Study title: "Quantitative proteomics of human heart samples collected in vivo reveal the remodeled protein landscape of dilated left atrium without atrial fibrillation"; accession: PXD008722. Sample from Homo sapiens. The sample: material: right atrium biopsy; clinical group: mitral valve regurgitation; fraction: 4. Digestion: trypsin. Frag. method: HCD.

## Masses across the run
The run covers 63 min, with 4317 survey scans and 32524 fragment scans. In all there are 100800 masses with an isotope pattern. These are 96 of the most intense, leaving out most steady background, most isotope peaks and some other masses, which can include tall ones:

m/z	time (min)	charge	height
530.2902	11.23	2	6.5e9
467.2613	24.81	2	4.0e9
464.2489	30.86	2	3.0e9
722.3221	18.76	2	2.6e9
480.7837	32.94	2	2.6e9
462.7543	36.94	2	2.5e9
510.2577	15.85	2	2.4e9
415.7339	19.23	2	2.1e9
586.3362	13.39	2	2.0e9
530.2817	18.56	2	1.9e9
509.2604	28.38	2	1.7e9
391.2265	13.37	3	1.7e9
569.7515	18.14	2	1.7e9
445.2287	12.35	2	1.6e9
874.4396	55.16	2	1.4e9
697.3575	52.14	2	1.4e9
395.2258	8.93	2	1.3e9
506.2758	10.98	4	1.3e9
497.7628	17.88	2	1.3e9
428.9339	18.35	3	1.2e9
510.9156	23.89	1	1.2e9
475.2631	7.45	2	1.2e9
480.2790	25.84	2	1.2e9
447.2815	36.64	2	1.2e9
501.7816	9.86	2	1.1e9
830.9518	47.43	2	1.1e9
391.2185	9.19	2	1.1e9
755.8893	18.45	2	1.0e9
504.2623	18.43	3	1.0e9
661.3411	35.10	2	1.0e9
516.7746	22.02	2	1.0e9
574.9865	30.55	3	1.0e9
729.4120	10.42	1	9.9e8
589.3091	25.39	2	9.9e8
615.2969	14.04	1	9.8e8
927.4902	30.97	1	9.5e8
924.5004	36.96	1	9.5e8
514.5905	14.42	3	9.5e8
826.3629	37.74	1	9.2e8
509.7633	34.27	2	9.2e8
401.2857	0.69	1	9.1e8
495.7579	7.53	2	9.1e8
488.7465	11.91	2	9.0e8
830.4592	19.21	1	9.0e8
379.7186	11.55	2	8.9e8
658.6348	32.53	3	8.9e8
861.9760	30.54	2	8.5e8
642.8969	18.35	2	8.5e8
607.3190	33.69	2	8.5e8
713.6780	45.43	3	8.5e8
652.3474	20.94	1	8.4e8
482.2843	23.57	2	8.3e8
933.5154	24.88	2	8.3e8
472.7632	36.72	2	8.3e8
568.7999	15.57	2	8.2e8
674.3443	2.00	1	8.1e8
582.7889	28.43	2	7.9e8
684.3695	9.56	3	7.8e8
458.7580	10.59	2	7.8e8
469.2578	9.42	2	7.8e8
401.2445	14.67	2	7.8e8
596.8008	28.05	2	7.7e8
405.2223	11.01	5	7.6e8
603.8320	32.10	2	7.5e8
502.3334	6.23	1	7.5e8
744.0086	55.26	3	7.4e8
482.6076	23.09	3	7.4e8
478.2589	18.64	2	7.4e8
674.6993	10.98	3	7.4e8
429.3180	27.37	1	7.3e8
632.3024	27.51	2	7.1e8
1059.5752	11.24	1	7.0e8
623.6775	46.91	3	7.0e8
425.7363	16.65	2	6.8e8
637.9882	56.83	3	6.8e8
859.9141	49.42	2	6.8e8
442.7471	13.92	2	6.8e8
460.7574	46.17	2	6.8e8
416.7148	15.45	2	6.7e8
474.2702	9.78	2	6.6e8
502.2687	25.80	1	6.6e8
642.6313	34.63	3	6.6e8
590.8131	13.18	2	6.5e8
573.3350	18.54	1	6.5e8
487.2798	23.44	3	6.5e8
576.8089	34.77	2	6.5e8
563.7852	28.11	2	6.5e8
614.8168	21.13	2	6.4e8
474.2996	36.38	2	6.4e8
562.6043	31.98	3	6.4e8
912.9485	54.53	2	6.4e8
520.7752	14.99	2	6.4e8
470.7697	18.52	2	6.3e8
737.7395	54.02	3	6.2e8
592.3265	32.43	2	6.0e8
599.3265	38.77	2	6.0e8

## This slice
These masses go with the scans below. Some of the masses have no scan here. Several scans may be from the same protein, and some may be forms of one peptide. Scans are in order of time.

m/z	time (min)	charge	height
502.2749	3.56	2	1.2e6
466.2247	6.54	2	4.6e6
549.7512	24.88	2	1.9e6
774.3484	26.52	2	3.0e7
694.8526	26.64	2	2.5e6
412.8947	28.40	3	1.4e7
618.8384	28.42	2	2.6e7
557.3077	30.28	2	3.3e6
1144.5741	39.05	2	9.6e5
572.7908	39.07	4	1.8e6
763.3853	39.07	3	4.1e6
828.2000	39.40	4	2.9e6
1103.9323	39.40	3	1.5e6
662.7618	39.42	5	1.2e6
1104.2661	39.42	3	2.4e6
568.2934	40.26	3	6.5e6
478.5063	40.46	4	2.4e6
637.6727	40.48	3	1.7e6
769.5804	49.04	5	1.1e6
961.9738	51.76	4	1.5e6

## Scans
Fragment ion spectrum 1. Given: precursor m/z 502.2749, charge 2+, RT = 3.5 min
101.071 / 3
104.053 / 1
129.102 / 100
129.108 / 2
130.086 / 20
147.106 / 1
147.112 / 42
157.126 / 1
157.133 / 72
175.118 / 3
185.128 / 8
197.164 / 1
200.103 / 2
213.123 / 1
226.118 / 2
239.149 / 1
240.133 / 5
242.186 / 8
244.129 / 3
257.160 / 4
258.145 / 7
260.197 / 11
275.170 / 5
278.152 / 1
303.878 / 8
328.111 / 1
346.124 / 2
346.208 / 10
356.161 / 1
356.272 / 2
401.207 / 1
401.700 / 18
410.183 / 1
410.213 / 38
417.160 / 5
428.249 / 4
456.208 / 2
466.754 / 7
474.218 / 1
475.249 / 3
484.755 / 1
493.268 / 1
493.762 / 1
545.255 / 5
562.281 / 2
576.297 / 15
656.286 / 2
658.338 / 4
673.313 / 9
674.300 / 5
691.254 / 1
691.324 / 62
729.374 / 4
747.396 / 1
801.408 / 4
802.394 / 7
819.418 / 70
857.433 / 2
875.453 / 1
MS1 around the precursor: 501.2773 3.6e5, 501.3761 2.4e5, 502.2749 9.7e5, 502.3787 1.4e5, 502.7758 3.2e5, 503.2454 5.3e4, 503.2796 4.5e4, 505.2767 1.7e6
Top candidate: AIKDTEAQK
ID confidence: 99%
Explained peaks: 147.112 [y1], 275.170 [y2], 346.208 [y3], 475.249 [y4], 576.297 [y5], 691.324 [y6], 819.418 [y7], 410.213 [y7++], 466.754 [y8++], 185.128 [b2], 428.249 [b4], 658.338 [b6], 729.374 [b7], 857.433 [b8], 129.102 [y1-H2O], 130.086 [y1-NH3], 257.160 [y2-H2O], 258.145 [y2-NH3], 673.313 [y6-H2O], 674.300 [y6-NH3], 801.408 [y7-H2O], 802.394 [y7-NH3], 401.207 [y7-H2O++], 401.700 [y7-NH3++], 157.133 [a2], 493.268 [parent-H2O++], 493.762 [parent-NH3++], 200.103 [internal AQ], 242.186 [internal IK], 244.129 [internal KD], 328.111 [internal DTE-H2O], 346.124 [internal DTE], 417.160 [internal DTEA], 474.218 [internal KDTE], 101.071 [imm Q]

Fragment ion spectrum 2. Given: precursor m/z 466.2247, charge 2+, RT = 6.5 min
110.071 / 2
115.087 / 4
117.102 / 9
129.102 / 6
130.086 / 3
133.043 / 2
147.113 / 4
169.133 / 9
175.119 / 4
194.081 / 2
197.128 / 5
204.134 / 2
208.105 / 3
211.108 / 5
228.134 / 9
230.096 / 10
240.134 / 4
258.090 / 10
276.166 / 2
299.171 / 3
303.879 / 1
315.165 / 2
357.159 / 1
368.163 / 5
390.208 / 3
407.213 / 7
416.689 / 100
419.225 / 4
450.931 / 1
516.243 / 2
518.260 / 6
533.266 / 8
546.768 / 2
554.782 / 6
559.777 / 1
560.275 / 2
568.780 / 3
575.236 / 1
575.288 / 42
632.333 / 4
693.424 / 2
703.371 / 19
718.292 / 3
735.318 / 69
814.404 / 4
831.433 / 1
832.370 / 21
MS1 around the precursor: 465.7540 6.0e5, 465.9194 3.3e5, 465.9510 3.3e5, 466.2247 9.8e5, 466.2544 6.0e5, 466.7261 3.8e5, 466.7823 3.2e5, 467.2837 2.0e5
Top candidate: VPC(cam)GQNTR
ID confidence: 99%
Explained peaks: 175.119 [y1], 276.166 [y2], 390.208 [y3], 575.288 [y5], 735.318 [y6], 368.163 [y6++], 832.370 [y7], 416.689 [y7++], 197.128 [b2], 357.159 [b3], 718.292 [y6-NH3], 169.133 [a2], 230.096 [internal PC(cam)-CO], 258.090 [internal PC(cam)], 133.043 [imm C(cam)]

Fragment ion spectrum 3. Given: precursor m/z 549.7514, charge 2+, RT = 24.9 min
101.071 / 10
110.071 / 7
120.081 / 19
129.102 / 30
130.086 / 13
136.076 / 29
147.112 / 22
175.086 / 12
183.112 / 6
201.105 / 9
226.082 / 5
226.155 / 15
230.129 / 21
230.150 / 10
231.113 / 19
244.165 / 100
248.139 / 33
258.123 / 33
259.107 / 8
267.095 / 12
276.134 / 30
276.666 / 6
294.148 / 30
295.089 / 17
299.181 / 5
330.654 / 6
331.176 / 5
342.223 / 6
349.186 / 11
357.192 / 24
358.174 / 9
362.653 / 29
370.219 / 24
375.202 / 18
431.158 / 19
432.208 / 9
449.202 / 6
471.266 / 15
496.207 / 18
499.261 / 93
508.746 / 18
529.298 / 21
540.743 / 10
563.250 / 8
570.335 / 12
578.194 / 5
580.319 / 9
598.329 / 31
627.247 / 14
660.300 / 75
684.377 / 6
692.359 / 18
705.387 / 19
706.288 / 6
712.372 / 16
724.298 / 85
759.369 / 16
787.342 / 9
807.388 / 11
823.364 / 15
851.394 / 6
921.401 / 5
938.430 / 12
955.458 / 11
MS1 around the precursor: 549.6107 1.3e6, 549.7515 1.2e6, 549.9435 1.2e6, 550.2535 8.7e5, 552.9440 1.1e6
Top candidate: QFVPMSDM(ox)K
ID confidence: 99%
Explained peaks: 147.112 [y1], 294.148 [y2], 496.207 [y4], 627.247 [y5], 724.298 [y6], 362.653 [y6++], 823.364 [y7], 276.134 [b2], 375.202 [b3], 129.102 [y1-H2O], 130.086 [y1-NH3], 230.150 [y2-CH4SO], 432.208 [y4-CH4SO], 563.250 [y5-CH4SO], 660.300 [y6-CH4SO], 706.288 [y6-H2O], 330.654 [y6-CH4SO++], 759.369 [y7-CH4SO], 258.123 [b2-H2O], 259.107 [b2-NH3], 357.192 [b3-H2O], 358.174 [b3-NH3], 787.342 [b7-H2O], 101.071 [a1], 248.139 [a2], 540.743 [parent-H2O++], 431.158 [internal PMSD], 578.194 [internal PMSDM(ox)], 120.081 [imm F]

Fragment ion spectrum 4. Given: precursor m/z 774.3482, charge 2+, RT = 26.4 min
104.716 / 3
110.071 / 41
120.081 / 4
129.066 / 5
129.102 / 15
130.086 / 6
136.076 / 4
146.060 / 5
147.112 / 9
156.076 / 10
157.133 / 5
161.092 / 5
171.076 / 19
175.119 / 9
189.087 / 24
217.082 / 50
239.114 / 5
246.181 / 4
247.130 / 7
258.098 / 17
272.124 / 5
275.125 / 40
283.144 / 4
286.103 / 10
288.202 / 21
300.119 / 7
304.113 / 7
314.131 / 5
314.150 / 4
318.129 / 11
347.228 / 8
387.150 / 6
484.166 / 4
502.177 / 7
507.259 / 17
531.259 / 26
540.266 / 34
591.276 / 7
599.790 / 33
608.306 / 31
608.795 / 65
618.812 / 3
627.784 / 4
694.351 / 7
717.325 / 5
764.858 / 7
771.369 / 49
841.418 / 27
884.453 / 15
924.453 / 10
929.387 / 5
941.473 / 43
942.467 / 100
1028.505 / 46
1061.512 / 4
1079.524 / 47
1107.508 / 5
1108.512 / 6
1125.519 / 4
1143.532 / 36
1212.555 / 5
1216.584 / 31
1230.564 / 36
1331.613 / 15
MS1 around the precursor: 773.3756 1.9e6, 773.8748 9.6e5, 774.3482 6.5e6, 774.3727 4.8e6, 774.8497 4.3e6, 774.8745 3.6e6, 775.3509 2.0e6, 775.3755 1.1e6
Top candidate: TDTSDSGLYTC(cam)TVK
ID confidence: 99%
Explained peaks: 147.112 [y1], 246.181 [y2], 347.228 [y3], 507.259 [y4], 608.306 [y5], 771.369 [y6], 884.453 [y7], 941.473 [y8], 1028.505 [y9], 1143.532 [y10], 1230.564 [y11], 1331.613 [y12], 217.082 [b2], 318.129 [b3], 129.102 [y1-H2O], 130.086 [y1-NH3], 591.276 [y5-NH3], 924.453 [y8-NH3], 1125.519 [y10-H2O], 1212.555 [y11-H2O], 300.119 [b3-H2O], 387.150 [b4-H2O], 502.177 [b5-H2O], 189.087 [a2], 286.103 [internal DTS-H2O], 304.113 [internal DTS], 136.076 [imm Y]

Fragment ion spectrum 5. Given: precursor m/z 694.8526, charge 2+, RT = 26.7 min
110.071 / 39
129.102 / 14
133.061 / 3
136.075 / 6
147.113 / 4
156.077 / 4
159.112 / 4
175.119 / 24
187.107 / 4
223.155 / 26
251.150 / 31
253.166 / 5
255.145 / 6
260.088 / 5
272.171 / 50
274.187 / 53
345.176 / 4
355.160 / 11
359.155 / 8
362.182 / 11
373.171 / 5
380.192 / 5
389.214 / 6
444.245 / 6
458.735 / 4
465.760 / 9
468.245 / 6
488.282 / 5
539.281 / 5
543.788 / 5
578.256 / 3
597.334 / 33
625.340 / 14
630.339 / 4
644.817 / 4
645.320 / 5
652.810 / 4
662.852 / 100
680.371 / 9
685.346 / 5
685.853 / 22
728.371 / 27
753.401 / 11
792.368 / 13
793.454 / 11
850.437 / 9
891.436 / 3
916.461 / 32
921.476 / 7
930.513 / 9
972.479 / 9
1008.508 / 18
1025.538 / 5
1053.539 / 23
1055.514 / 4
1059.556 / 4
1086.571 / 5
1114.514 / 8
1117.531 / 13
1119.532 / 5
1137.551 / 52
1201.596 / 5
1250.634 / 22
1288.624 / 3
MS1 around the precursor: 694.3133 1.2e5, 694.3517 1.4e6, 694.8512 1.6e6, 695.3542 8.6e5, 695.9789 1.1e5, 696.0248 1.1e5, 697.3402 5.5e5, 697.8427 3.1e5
Top candidate: LRM(ox)PYDVPEPR
ID confidence: 95%
Explained peaks: 175.119 [y1], 272.171 [y2], 597.334 [y5], 972.479 [y8], 792.368 [b6], 891.436 [b7], 1117.531 [b9], 255.145 [y2-NH3], 1055.514 [y9-CH4SO], 253.166 [b2-NH3], 728.371 [b6-CH4SO], 1053.539 [b9-CH4SO], 662.852 [parent-CH4SO++], 685.853 [parent-H2O++], 136.075 [imm Y]
Probable second peptide in the scan: VSDGIYQHVDVR, charge 2, m/z 694.35; its peaks: 187.107 [b2], 274.187 [y2], 359.155 [b4], 389.214 [y3], 488.282 [y4], 625.340 [y5], 753.401 [y6], 916.461 [y7], 1086.571 [y9], 1114.514 [b10], 1201.596 [y10], 1288.624 [y11]

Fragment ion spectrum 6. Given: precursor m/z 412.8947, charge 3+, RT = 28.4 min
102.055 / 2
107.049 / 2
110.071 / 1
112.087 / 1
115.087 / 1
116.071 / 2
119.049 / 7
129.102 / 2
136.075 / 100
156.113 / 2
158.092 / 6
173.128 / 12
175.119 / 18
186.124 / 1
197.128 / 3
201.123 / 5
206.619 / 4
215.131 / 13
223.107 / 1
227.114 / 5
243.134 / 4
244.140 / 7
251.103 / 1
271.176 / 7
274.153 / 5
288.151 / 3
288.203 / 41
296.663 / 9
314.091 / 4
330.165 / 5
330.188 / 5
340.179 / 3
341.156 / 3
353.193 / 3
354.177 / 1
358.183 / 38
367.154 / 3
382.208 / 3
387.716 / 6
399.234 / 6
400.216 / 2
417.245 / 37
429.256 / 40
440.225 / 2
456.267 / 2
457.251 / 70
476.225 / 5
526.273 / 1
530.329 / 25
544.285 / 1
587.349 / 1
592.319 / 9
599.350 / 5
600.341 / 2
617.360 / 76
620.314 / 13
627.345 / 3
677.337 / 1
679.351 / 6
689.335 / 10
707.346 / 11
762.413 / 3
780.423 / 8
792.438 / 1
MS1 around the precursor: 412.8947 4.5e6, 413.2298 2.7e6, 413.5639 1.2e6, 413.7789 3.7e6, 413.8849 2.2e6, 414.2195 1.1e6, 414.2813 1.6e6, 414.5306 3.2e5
Top candidate: SRNVYSLEIR
ID confidence: 99%
Explained peaks: 175.119 [y1], 288.203 [y2], 417.245 [y3], 530.329 [y4], 617.360 [y5], 780.423 [y6], 244.140 [b2], 358.183 [b3], 457.251 [b4], 620.314 [b5], 707.346 [b6], 354.177 [b6++], 158.092 [y1-NH3], 271.176 [y2-NH3], 399.234 [y3-H2O], 400.216 [y3-NH3], 599.350 [y5-H2O], 762.413 [y6-H2O], 227.114 [b2-NH3], 341.156 [b3-NH3], 440.225 [b4-NH3], 689.335 [b6-H2O], 330.188 [a3], 429.256 [a4], 592.319 [a5], 679.351 [a6], 173.128 [internal SL-CO], 201.123 [internal SL], 223.107 [internal YS-CO], 243.134 [internal LE], 251.103 [internal YS], 330.165 [internal SLE], 102.055 [imm E], 112.087 [imm R-NH3], 136.075 [imm Y]

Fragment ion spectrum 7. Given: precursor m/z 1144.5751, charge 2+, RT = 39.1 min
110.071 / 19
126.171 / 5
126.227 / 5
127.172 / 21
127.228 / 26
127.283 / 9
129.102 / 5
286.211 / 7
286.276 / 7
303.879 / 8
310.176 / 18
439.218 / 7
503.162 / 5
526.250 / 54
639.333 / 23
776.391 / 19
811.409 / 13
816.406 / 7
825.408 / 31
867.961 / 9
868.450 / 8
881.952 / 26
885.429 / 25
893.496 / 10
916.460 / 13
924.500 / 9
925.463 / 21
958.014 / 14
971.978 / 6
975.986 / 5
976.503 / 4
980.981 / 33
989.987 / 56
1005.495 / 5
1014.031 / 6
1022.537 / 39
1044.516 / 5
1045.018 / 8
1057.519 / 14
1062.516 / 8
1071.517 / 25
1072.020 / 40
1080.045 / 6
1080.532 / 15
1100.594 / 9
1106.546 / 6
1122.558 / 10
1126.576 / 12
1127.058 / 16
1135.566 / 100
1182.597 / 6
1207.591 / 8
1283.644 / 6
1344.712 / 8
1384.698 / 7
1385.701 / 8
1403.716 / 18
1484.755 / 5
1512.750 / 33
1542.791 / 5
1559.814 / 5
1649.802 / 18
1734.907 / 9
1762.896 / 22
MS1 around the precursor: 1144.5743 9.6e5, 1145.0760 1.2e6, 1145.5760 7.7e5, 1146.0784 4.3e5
Top candidate: EDEELLRPVTTTQHLSEYK
ID confidence: 99%
Explained peaks: 310.176 [y2], 439.218 [y3], 526.250 [y4], 639.333 [y5], 776.391 [y6], 1005.495 [y8], 1106.546 [y9], 1207.591 [y10], 1403.716 [y12], 1559.814 [y13], 893.496 [y15++], 958.014 [y16++], 1022.537 [y17++], 1080.045 [y18++], 503.162 [b4], 885.429 [b7], 1182.597 [b10], 1283.644 [b11], 1384.698 [b12], 1512.750 [b13], 1649.802 [b14], 825.408 [b14++], 1762.896 [b15], 881.952 [b15++], 925.463 [b16++], 989.987 [b17++], 1071.517 [b18++], 129.102 [y1-H2O], 1385.701 [y12-H2O], 1542.791 [y13-NH3], 1014.031 [y17-NH3++], 816.406 [b14-H2O++], 916.460 [b16-H2O++], 980.981 [b17-H2O++], 1062.516 [b18-H2O++], 1484.755 [a13], 1734.907 [a15], 1135.566 [parent-H2O++], 110.071 [imm H], 1072.020 [b18++ M+1]

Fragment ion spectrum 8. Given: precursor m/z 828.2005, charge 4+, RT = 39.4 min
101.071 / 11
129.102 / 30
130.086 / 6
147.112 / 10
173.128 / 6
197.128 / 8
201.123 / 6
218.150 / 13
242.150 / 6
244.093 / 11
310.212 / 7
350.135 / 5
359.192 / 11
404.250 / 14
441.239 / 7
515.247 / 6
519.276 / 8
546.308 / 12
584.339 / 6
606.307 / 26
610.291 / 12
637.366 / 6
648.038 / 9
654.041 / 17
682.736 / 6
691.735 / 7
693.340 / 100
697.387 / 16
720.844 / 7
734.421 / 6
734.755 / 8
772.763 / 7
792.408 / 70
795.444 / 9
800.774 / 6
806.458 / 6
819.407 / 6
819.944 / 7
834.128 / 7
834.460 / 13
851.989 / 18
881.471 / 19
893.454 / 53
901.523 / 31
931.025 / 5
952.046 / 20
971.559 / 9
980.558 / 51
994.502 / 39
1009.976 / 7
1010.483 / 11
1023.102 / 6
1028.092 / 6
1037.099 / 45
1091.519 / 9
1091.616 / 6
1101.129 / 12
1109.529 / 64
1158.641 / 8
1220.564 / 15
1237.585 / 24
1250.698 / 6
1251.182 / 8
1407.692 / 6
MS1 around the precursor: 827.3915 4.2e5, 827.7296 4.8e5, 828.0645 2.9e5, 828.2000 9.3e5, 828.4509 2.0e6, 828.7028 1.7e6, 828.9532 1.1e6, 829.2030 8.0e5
Top candidate: KTEPKAPEPISSKPVIVTGLQDTTVSSDSVAK
ID confidence: 99%
Explained peaks: 147.112 [y1], 218.150 [y2], 404.250 [y4], 519.276 [y5], 606.307 [y6], 693.340 [y7], 792.408 [y8], 893.454 [y9], 994.502 [y10], 1109.529 [y11], 1237.585 [y12], 1407.692 [y14], 359.192 [b3], 584.339 [b5], 881.471 [b8], 441.239 [b8++], 1091.616 [b10], 546.308 [b10++], 697.387 [b13++], 795.444 [b15++], 851.989 [b16++], 901.523 [b17++], 952.046 [b18++], 980.558 [b19++], 654.041 [b19+++], 1037.099 [b20++], 691.735 [b20+++], 1101.129 [b21++], 734.421 [b21+++], 1158.641 [b22++], 772.763 [b22+++], 129.102 [y1-H2O], 130.086 [y1-NH3], 201.123 [y2-NH3], 1091.519 [y11-H2O], 1220.564 [y12-NH3], 610.291 [y12-H2O++], 637.366 [b6-H2O], 971.559 [b19-H2O++], 1028.092 [b20-H2O++], 1251.182 [b24-NH3++], 197.128 [internal PV], 242.150 [internal LQ], 244.093 [internal QD], 310.212 [internal PVI], 101.071 [imm Q], 734.755 [b21+++ M+1]

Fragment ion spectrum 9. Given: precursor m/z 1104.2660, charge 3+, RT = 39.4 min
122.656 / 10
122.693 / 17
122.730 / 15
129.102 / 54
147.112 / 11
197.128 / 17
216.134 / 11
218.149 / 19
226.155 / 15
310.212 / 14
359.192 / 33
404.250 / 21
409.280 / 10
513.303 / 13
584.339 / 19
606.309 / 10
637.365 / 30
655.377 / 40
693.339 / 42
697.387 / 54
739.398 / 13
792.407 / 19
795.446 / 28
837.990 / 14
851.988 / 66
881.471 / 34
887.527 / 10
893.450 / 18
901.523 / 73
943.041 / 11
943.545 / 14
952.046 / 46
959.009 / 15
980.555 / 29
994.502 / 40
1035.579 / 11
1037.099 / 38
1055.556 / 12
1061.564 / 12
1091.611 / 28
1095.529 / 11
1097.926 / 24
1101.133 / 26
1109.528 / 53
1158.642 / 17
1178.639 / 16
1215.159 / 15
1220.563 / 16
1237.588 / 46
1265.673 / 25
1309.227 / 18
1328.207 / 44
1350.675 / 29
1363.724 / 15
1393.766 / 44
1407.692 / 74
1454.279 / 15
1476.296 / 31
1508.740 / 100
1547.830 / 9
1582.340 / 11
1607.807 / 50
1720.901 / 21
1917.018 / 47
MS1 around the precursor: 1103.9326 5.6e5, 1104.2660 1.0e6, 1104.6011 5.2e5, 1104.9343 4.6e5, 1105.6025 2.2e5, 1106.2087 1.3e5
Top candidate: KTEPKAPEPISSKPVIVTGLQDTTVSSDSVAK with an M+1 precursor
ID confidence: 99%
Explained peaks: 147.112 [y1], 218.149 [y2], 404.250 [y4], 606.309 [y6], 693.339 [y7], 792.407 [y8], 893.450 [y9], 994.502 [y10], 1109.528 [y11], 1237.588 [y12], 1350.675 [y13], 1407.692 [y14], 1508.740 [y15], 1607.807 [y16], 1720.901 [y17], 1917.018 [y19], 959.009 [y19++], 1215.159 [y24++], 1328.207 [y26++], 1363.724 [y27++], 1476.296 [y29++], 359.192 [b3], 584.339 [b5], 655.377 [b6], 881.471 [b8], 1091.611 [b10], 1178.639 [b11], 1265.673 [b12], 1393.766 [b13], 697.387 [b13++], 795.446 [b15++], 851.988 [b16++], 901.523 [b17++], 952.046 [b18++], 980.555 [b19++], 1037.099 [b20++], 1101.133 [b21++], 1158.642 [b22++], 1309.227 [b25++], 1582.340 [b31++], 129.102 [y1-H2O], 1220.563 [y12-NH3], 637.365 [b6-H2O], 943.041 [b18-H2O++], 1097.926 [parent-H2O+++], 197.128 [internal PV], 216.134 [internal SK], 226.155 [internal PK], 310.212 [internal PVI], 409.280 [internal PVIV], 513.303 [internal PISSK], 943.545 [b18-H2O++ M+1]

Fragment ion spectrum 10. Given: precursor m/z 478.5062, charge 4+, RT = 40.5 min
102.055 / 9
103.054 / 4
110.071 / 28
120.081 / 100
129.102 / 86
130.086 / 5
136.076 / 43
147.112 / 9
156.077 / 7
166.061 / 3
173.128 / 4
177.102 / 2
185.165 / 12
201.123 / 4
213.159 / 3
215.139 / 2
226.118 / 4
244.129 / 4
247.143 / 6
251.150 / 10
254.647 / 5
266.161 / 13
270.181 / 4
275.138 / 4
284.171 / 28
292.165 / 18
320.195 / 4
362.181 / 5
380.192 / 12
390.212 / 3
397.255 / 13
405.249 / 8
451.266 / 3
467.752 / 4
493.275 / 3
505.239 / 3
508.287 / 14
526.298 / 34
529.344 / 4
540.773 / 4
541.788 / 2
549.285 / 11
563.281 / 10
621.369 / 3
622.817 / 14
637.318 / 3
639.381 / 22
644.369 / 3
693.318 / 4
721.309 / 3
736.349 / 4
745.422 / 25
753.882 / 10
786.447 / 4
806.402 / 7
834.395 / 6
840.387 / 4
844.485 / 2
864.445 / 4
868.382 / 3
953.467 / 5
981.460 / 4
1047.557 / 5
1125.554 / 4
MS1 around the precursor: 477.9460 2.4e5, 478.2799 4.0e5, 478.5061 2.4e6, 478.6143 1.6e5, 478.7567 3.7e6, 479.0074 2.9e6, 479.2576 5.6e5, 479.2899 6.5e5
Top candidate: YKLSEDKGGFFLEIHK
ID confidence: 99%
Explained peaks: 147.112 [y1], 284.171 [y2], 397.255 [y3], 526.298 [y4], 639.381 [y5], 320.195 [y5++], 786.447 [y6], 1047.557 [y9], 753.882 [y13++], 292.165 [b2], 405.249 [b3], 736.349 [b6], 864.445 [b7], 1125.554 [b10], 563.281 [b10++], 129.102 [y1-H2O], 130.086 [y1-NH3], 266.161 [y2-H2O], 508.287 [y4-H2O], 254.647 [y4-H2O++], 621.369 [y5-H2O], 275.138 [b2-NH3], 173.128 [internal LS-CO], 201.123 [internal LS], 244.129 [internal DK], 251.150 [internal IH], 362.181 [internal EIH-H2O], 380.192 [internal EIH], 390.212 [internal KGGF], 493.275 [internal LEIH], 102.055 [imm E], 110.071 [imm H], 120.081 [imm F], 136.076 [imm Y]

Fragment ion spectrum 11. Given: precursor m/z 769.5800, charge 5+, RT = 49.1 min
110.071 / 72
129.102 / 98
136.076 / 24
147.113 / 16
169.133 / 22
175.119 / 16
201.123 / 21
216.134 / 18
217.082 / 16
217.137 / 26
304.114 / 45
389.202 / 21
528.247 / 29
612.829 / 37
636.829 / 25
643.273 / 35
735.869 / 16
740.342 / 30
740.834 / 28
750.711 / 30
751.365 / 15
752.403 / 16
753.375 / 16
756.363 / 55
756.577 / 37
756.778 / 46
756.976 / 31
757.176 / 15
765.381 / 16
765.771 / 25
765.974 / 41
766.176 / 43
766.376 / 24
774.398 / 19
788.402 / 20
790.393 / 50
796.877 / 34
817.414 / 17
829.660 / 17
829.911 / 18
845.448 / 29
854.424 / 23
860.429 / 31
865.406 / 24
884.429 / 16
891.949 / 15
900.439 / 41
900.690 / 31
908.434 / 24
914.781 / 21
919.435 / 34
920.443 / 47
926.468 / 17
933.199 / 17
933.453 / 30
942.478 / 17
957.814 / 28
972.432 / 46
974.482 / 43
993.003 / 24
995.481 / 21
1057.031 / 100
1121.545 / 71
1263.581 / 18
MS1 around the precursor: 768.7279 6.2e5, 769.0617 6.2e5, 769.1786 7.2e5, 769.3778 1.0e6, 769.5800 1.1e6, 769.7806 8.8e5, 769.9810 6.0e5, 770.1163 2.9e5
Top candidate: IMAEREDEELLRPVTTTQHLSEYKSELDFM(ox)SK with an M+2 precursor
ID confidence: 90%
Explained peaks: 147.113 [y1], 528.247 [y4], 643.273 [y5], 756.363 [y6], 972.432 [y8], 1263.581 [y10], 740.342 [y12++], 796.877 [y13++], 865.406 [y14++], 891.949 [b15++], 942.478 [b16++], 993.003 [b17++], 1057.031 [b18++], 750.711 [b19+++], 788.402 [b20+++], 817.414 [b21+++], 860.429 [b22+++], 914.781 [b23+++], 129.102 [y1-H2O], 216.134 [y2-H2O], 908.434 [y8-CH4SO], 1121.545 [y19-H2O++], 217.137 [a2], 765.771 [parent-NH3^5], 201.123 [internal VT], 217.082 [internal SE], 110.071 [imm H], 136.076 [imm Y], 765.974 [parent-NH3^5 M+1], 766.176 [parent-NH3^5 M+2], 766.376 [parent-NH3^5 M+3]

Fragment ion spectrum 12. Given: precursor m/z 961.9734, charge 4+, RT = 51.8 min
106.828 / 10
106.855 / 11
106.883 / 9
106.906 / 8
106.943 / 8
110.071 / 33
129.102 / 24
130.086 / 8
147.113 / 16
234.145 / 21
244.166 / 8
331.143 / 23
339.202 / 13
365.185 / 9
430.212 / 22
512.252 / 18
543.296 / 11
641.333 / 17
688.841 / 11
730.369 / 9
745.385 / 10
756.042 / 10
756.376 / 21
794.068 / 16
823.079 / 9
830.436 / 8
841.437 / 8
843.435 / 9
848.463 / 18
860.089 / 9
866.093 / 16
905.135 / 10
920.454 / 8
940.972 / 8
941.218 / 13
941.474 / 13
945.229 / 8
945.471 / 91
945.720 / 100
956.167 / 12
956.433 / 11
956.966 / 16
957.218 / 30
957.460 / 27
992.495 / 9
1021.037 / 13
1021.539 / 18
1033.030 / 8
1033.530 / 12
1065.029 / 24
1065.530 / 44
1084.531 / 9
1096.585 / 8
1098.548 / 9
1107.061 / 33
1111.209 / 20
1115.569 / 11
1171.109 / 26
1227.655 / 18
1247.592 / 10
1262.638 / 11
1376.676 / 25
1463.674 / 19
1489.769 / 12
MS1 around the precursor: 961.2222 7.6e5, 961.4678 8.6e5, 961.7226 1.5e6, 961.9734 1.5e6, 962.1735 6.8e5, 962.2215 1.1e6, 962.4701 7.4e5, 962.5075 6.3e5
Top candidate: IM(ox)AEREDEELLRPVTTTQHLSEYKSELDFMSK with an M+3 precursor
ID confidence: 75%
Other candidates: IMAEREDEELLRP(ox)VTTTQHLSEYKSELDFMSK with an M+3 precursor (prob. 10%); something unlisted (prob. 15%)
Explained peaks for the first candidate: 147.113 [y1], 234.145 [y2], 365.185 [y3], 512.252 [y4], 956.433 [y8], 1084.531 [y9], 1247.592 [y10], 1463.674 [y12], 1065.029 [b18++], 756.042 [b19+++], 129.102 [y1-H2O], 130.086 [y1-NH3], 941.474 [b16-H2O++], 992.495 [b17-NH3++], 956.966 [parent-NH3++++], 110.071 [imm H], 756.376 [b19+++ M+1], 957.218 [parent-NH3++++ M+1], 957.460 [parent-NH3++++ M+2], 1065.530 [b18++ M+1]

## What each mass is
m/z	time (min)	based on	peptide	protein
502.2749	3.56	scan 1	AIKDTEAQK	TTN
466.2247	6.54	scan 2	VPC(cam)GQNTR	TTN
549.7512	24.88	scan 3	QFVPMSDM(ox)K	TTN
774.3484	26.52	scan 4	TDTSDSGLYTC(cam)TVK	TTN
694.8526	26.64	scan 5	LRM(ox)PYDVPEPR	TTN
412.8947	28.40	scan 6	SRNVYSLEIR	TTN
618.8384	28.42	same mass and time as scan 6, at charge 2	SRNVYSLEIR	TTN
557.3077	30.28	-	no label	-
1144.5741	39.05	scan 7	EDEELLRPVTTTQHLSEYK	TTN
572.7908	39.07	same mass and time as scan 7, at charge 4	EDEELLRPVTTTQHLSEYK	TTN
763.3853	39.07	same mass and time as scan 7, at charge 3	EDEELLRPVTTTQHLSEYK	TTN
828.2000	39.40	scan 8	KTEPKAPEPISSKPVIVTGLQDTTVSSDSVAK	TTN
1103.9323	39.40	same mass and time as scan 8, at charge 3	KTEPKAPEPISSKPVIVTGLQDTTVSSDSVAK	TTN
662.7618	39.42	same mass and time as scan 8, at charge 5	KTEPKAPEPISSKPVIVTGLQDTTVSSDSVAK	TTN
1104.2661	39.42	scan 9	KTEPKAPEPISSKPVIVTGLQDTTVSSDSVAK with an M+1 precursor	TTN
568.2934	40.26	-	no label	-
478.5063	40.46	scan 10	YKLSEDKGGFFLEIHK	TTN
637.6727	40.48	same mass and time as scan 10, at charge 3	YKLSEDKGGFFLEIHK	TTN
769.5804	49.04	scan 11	IMAEREDEELLRPVTTTQHLSEYKSELDFM(ox)SK with an M+2 precursor	TTN
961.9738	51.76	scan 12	IM(ox)AEREDEELLRPVTTTQHLSEYKSELDFMSK with an M+3 precursor (site uncertain)	TTN

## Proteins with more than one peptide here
- Scans 1, 2, 3, 4, 5, 6, 7, 8, 9, 10, 11 and 12: 10 peptides of Titin (TTN, Q8WZ42). These scans cover residues 32895-32905, 32920-32928, 33123-33154, 33312-33319, 33766-33797, 33825-33854, 33870-33878 and 34112-34121 of its 34350 residues.